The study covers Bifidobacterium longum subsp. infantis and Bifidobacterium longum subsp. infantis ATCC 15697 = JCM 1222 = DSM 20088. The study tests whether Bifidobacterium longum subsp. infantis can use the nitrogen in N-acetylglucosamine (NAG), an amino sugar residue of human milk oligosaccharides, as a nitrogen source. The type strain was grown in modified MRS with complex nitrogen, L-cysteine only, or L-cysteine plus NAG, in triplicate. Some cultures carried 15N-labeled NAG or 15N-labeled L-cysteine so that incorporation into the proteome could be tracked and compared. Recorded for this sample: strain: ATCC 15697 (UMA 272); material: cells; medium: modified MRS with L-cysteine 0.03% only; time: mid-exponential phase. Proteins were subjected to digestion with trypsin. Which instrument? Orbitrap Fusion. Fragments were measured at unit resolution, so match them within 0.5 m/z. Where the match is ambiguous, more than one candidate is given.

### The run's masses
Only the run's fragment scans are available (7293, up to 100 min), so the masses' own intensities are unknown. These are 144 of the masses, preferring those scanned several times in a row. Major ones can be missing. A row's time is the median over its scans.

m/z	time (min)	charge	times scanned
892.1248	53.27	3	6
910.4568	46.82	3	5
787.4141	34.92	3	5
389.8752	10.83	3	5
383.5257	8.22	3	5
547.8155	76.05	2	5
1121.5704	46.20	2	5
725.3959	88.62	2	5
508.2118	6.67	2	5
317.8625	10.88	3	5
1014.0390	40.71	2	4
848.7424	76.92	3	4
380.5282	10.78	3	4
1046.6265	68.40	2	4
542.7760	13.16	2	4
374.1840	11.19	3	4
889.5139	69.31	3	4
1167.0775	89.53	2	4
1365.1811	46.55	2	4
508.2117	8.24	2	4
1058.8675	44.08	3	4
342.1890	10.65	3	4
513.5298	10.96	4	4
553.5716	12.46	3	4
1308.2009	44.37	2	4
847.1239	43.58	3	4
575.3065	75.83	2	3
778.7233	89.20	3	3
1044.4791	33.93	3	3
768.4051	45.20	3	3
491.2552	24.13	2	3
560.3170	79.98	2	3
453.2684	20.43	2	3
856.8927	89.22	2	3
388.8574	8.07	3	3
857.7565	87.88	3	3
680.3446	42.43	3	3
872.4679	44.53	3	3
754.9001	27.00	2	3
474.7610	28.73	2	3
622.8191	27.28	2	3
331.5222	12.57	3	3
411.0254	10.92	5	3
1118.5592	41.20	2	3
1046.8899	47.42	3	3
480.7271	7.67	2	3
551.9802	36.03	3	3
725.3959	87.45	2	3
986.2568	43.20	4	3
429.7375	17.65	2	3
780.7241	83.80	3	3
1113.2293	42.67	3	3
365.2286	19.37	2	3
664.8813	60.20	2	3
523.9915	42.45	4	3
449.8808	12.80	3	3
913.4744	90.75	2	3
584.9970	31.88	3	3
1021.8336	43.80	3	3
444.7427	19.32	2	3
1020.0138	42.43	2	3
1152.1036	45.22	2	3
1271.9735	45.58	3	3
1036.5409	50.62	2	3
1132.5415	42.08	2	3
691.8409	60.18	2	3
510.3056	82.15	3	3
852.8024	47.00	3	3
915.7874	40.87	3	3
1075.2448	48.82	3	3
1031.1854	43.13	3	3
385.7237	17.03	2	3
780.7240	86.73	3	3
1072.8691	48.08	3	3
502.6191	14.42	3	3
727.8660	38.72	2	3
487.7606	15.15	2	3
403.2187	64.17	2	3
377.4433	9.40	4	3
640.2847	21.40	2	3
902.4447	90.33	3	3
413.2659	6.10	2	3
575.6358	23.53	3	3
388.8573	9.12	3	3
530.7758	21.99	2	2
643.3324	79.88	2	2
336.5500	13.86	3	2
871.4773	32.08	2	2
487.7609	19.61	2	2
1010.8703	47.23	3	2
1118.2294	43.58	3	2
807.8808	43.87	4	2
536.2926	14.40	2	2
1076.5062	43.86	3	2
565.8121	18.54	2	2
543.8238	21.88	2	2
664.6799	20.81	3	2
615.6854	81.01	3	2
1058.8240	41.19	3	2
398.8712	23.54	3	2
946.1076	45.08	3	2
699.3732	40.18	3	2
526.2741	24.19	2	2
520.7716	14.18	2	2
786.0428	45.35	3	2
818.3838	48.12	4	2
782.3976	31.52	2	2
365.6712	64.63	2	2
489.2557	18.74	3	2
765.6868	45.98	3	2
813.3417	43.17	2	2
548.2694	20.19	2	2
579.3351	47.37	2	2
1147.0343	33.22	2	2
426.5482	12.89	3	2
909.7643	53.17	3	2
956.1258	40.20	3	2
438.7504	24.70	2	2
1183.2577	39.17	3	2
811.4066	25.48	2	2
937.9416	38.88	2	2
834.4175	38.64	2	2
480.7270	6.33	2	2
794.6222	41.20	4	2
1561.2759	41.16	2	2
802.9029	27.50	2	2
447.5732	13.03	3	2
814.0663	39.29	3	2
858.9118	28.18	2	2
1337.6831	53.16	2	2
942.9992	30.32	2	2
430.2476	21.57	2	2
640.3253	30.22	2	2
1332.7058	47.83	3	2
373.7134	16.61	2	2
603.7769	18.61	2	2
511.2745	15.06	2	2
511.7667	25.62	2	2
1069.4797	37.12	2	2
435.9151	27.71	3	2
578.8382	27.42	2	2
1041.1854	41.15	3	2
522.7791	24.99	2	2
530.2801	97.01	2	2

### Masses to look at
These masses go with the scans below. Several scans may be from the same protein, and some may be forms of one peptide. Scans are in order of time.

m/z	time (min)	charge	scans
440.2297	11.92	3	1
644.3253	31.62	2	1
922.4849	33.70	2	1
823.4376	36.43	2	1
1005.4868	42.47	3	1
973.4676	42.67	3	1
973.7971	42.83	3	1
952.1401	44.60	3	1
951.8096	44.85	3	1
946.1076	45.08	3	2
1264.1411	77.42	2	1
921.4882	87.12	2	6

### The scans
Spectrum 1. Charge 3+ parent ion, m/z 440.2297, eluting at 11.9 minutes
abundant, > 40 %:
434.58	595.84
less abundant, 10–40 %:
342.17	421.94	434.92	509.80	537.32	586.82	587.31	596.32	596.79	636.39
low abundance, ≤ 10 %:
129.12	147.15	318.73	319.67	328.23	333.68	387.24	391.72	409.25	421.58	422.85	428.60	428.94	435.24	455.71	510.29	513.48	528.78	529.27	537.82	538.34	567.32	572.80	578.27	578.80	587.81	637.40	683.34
Possible identities: {"KGDTSGHVQYVK": "99%"}
From: Phosphoribosyl-AMP cyclohydrolase (hisI, B7GQS6)
Interpreted peaks: 129.12 (y1-H2O); 147.15 (y1); 318.73 (y5^2); 342.17 (b7^2); 387.24 (y6^2); 409.25 (y3); 434.58 (parent-H2O^3); 455.71 (b9^2); 509.80 (y9^2); 537.32 (y4); 567.32 (y10^2); 586.82 (b11^2 or y11-H2O^2); 595.84 (y11^2); 636.39 (y5); 637.40 (y5 13C); 683.34 (b7)

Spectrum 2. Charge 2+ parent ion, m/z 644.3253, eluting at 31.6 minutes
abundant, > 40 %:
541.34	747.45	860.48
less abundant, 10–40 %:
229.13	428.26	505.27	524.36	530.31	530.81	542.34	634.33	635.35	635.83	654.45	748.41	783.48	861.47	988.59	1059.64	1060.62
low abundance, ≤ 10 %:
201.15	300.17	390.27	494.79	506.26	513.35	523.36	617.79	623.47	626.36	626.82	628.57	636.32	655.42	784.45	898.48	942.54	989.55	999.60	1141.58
Possible identities: {"DIAQIIEDNEK": "99%"}
From: Multifunctional fusion protein (thiE, B7GQ19)
Interpreted peaks: 201.15 (a2); 229.13 (b2); 300.17 (b3); 390.27 (y3); 428.26 (b4); 494.79 (y8^2); 505.27 (y4); 506.26 (y4 13C); 513.35 (a5); 523.36 (b5-H2O); 524.36 (b5-NH3); 530.31 (y9^2); 541.34 (b5); 542.34 (b5 13C); 626.36 (a6); 634.33 (y5); 654.45 (b6); 655.42 (b6 13C); 747.45 (y6); 748.41 (y6 13C); 783.48 (b7); 784.45 (b7 13C); 860.48 (y7); 861.47 (y7 13C); 898.48 (b8); 988.59 (y8); 989.55 (y8 13C); 1059.64 (y9); 1060.62 (y9 13C); 1141.58 (b10)

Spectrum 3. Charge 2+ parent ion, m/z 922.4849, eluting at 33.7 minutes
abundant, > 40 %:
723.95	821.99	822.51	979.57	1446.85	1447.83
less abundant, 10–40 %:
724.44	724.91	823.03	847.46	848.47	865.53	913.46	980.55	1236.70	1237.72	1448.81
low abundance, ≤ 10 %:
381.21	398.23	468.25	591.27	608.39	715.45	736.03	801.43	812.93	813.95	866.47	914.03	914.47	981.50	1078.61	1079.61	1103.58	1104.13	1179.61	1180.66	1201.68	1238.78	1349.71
Possible identities: {"NSPVPIGTVPMYQALEK": "90%"}
From: Multifunctional fusion protein (thiE, B7GQ19)
Interpreted peaks: 381.21 (b4-NH3); 398.23 (b4); 591.27 (b6-NH3); 608.39 (b6); 723.95 (y13^2); 821.99 (y15^2); 847.46 (b9-H2O); 848.47 (b9-NH3); 865.53 (b9); 866.47 (b9 13C); 913.46 (parent-H2O^2); 979.57 (y8); 980.55 (y8 13C); 1078.61 (y9); 1079.61 (y9 13C); 1179.61 (y10); 1236.70 (y11); 1237.72 (y11 13C); 1349.71 (y12); 1446.85 (y13); 1447.83 (y13 13C)

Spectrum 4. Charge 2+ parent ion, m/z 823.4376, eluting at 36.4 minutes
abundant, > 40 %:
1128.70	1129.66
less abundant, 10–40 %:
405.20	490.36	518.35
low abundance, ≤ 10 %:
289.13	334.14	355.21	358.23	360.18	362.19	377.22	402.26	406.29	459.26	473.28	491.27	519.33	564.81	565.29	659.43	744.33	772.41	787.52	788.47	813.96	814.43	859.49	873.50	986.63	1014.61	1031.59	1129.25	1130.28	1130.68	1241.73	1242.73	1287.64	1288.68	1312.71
Possible identities: {"YGIAIPTAANWEALR": "99%"}
From: Ribonucleoside-diphosphate reductase (Blon_2478, B7GPD7)
Interpreted peaks: 377.22 (a4); 405.20 (b4); 406.29 (b4 13C); 490.36 (a5); 518.35 (b5); 519.33 (b5 13C); 787.52 (b8); 859.49 (y7); 1128.70 (y10); 1241.73 (y11); 1242.73 (y11 13C); 1287.64 (b12); 1288.68 (b12 13C)

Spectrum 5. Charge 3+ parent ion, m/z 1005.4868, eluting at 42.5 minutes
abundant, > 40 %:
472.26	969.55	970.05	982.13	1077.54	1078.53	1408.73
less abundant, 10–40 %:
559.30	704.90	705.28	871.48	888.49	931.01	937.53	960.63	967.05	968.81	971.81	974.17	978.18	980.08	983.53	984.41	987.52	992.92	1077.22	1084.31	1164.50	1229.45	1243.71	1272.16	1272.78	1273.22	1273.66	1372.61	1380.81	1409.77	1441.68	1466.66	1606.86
Possible identities: {"AAAPEYFNGGVPVVSFPFYIDDVSPEAR": "90%"}
From: YbhB/YbcL family Raf kinase inhibitor-like protein (Blon_0179, B7GT85)
Interpreted peaks: 472.26 (y4); 559.30 (y5); 704.90 (y12^2); 871.48 (y15^2); 888.49 (y8); 960.63 (y17-H2O^2); 969.55 (y17^2); 983.53 (y9-H2O); 984.41 (y9-H2O 13C); 1077.54 (b11); 1078.53 (b11 13C); 1164.50 (y10); 1272.16 (b24^2); 1273.66 (b13); 1372.61 (b14); 1408.73 (y12); 1409.77 (y12 13C); 1441.68 (b15-H2O); 1606.86 (b16)

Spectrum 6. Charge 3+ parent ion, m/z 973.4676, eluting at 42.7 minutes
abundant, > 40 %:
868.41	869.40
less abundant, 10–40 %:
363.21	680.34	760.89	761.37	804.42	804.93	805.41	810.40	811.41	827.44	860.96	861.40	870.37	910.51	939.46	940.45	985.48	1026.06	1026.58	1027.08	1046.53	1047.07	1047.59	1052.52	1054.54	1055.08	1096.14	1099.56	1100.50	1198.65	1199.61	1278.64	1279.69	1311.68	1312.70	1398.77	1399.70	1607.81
Possible identities: {"ANVDNDVVSANVLSPEEILAGMDAMSEK": "90%"}
From: Multifunctional fusion protein (thiE, B7GQ19)
Interpreted peaks: 363.21 (y3); 680.34 (y6); 760.89 (y14^2); 810.40 (b8-NH3); 811.41 (y7); 827.44 (b8); 861.40 (y16^2); 868.41 (y8); 869.40 (y8 13C); 910.51 (y17^2); 939.46 (y9); 940.45 (y9 13C); 985.48 (b10); 1026.06 (b20^2); 1046.53 (y20^2); 1052.52 (y10); 1054.54 (b21^2); 1096.14 (y21^2); 1099.56 (b11); 1100.50 (b11 13C); 1198.65 (b12); 1199.61 (b12 13C); 1278.64 (b25^2); 1311.68 (b13); 1312.70 (b13 13C); 1398.77 (b14); 1399.70 (b14 13C); 1607.81 (y15)

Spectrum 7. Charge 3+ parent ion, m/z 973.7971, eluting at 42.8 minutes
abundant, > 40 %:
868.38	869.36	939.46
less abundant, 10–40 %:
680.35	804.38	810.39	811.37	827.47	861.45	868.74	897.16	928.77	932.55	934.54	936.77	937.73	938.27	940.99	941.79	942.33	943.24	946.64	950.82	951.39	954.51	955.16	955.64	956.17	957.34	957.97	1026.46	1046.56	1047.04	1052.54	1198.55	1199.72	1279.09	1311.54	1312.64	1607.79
Relative to scan 6, the neutral mass is about 0.99 Da heavier. Recurring here: scan 6's b20^2, b25^2, y6, y7, y8, y9, y10 and y15.
Possible identities: {"ANVDNDVVSAN[+0.9840]VLSPEEILAGMDAMSEK": "50%", "ANVDNDVVSANVLSPEEILAGMDAMSEK selected as M+1": "20%", "AN[+0.9840]VDNDVVSANVLSPEEILAGMDAMSEK": "10%", "ANVDN[+0.9840]DVVSANVLSPEEILAGMDAMSEK": "10%"}
Deamidation and a 13C precursor both add about 1 Da.
From: Multifunctional fusion protein (thiE, B7GQ19)
Interpreted peaks (top candidate): 680.35 (y6); 804.38 (y15^2); 810.39 (b8-NH3); 811.37 (y7); 827.47 (b8); 868.38 (y8); 934.54 (b18^2); 939.46 (y9); 1026.46 (b20^2); 1047.04 (y20^2); 1052.54 (y10); 1279.09 (b25^2); 1312.64 (b13); 1607.79 (y15)

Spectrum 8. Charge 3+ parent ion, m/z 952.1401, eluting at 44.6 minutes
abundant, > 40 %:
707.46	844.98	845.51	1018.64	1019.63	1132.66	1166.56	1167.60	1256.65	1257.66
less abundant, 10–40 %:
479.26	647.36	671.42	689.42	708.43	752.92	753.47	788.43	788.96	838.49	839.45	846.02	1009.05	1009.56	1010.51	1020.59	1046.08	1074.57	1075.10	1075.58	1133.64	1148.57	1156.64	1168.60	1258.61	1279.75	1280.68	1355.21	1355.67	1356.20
Possible identities: {"TDILTYMN[+0.9840]GGVPVAAAFNPLTDLSNMK": "75%"}
From: Probable serine/threonine-protein kinase PknB (pknB, Q8G6P9), if the peptide is right
Interpreted peaks: 479.26 (y4); 689.42 (b6-H2O or y6-H2O); 707.46 (y6 or b6); 752.92 (b15^2); 788.43 (b16^2); 838.49 (b7); 839.45 (b7 13C); 844.98 (y16^2); 1009.05 (y20^2); 1018.64 (y9); 1019.63 (y9 13C); 1074.57 (y21^2 or b21^2); 1132.66 (y10); 1133.64 (y10 13C); 1148.57 (b11-H2O); 1166.56 (b11); 1167.60 (b11 13C); 1279.75 (y11); 1280.68 (y11 13C)

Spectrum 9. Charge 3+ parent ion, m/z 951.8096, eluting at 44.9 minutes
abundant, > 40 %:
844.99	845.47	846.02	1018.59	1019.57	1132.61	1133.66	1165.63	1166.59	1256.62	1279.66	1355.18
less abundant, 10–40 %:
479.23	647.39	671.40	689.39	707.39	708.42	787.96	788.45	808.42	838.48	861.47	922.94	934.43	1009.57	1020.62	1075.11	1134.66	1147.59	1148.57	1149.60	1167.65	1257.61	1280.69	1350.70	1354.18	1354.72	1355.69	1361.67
Possible identities: {"TDILTYMNGGVPVAAAFNPLTDLSNMK": "90%"}
From: Probable serine/threonine-protein kinase PknB (pknB, Q8G6P9)
Interpreted peaks: 479.23 (y4); 689.39 (b6-H2O or y6-H2O); 707.39 (y6 or b6); 787.96 (b16^2); 808.42 (y7); 838.48 (b7); 844.99 (y16^2); 861.47 (b17^2); 922.94 (y18^2); 934.43 (b8-H2O); 1009.57 (b9); 1018.59 (y9); 1019.57 (y9 13C); 1132.61 (y10); 1133.66 (y10 13C); 1147.59 (b11-H2O); 1148.57 (b11-NH3); 1149.60 (b11-NH3 13C); 1165.63 (b11); 1166.59 (b11 13C); 1279.66 (y11); 1280.69 (y11 13C); 1350.70 (y12); 1354.18 (b26^2); 1361.67 (b13)

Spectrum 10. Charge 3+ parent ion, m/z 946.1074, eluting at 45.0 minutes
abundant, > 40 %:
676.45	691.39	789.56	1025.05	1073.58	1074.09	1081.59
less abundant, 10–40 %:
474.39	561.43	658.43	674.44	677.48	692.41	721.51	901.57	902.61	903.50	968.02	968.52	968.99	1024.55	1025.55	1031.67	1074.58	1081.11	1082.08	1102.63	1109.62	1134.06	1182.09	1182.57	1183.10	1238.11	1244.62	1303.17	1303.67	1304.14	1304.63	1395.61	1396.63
Possible identities: {"ATDAFNAPIC[+45.9877]ETDPEIAELLDSELGR": "90%"}
From: Serine hydroxymethyltransferase (glyA, B7GTL3)
Interpreted peaks: 474.39 (y4); 561.43 (y5); 658.43 (y6-H2O); 674.44 (b7-NH3); 676.45 (y6); 677.48 (y6 13C); 691.39 (b7); 692.41 (b7 13C); 721.51 (y13^2); 789.56 (y7); 901.57 (b9); 902.61 (y8); 968.02 (b18^2); 1024.55 (b19^2); 1031.67 (y9); 1073.58 (y19^2); 1081.11 (b20^2); 1102.63 (y10); 1182.09 (b22^2); 1303.17 (b24^2); 1395.61 (b13); 1396.63 (b13 13C)

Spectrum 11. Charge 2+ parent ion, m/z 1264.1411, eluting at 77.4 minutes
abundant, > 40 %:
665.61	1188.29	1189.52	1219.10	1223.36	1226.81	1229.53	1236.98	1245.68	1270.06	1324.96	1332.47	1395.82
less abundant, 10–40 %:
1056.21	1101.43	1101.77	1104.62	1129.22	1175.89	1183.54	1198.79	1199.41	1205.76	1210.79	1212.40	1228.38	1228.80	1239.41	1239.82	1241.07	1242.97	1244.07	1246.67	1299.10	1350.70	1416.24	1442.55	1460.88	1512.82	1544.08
Possible identities: not identified

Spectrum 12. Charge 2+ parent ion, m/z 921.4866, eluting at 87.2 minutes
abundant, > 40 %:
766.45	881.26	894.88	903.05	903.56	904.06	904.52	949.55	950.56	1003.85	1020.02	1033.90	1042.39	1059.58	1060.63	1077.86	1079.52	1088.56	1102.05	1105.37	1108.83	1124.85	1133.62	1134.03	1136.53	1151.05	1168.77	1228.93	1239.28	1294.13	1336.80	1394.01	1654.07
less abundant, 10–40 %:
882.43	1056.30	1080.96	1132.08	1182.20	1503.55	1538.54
Possible identities: unassigned

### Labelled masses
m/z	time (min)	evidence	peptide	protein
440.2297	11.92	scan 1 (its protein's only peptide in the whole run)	KGDTSGHVQYVK	hisI (rests on one peptide)
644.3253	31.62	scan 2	DIAQIIEDNEK	thiE
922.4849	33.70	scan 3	NSPVPIGTVPMYQALEK	thiE
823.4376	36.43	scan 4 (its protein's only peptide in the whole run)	YGIAIPTAANWEALR	Ribonucleoside-diphosphate reductase (B7GPD7) (rests on one peptide)
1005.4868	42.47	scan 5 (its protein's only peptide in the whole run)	AAAPEYFNGGVPVVSFPFYIDDVSPEAR	YbhB/YbcL family Raf kinase inhibitor-like protein (B7GT85) (rests on one peptide)
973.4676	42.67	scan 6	ANVDNDVVSANVLSPEEILAGMDAMSEK	thiE
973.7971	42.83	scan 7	ANVDNDVVSAN[+0.9840]VLSPEEILAGMDAMSEK (uncertain)	thiE
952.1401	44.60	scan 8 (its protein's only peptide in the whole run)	TDILTYMN[+0.9840]GGVPVAAAFNPLTDLSNMK (uncertain)	pknB, if the peptide is right (rests on one peptide)
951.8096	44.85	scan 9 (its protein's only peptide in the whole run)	TDILTYMNGGVPVAAAFNPLTDLSNMK	pknB (rests on one peptide)
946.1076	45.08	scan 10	ATDAFNAPIC[+45.9877]ETDPEIAELLDSELGR	glyA
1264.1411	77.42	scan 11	not assigned	-
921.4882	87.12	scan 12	not assigned	-

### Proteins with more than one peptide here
- Scans 2, 3, 6 and 7: 3 peptides of Multifunctional fusion protein (thiE, B7GQ19). These scans cover residues 65-75, 534-550 and 876-903 of its 917 residues.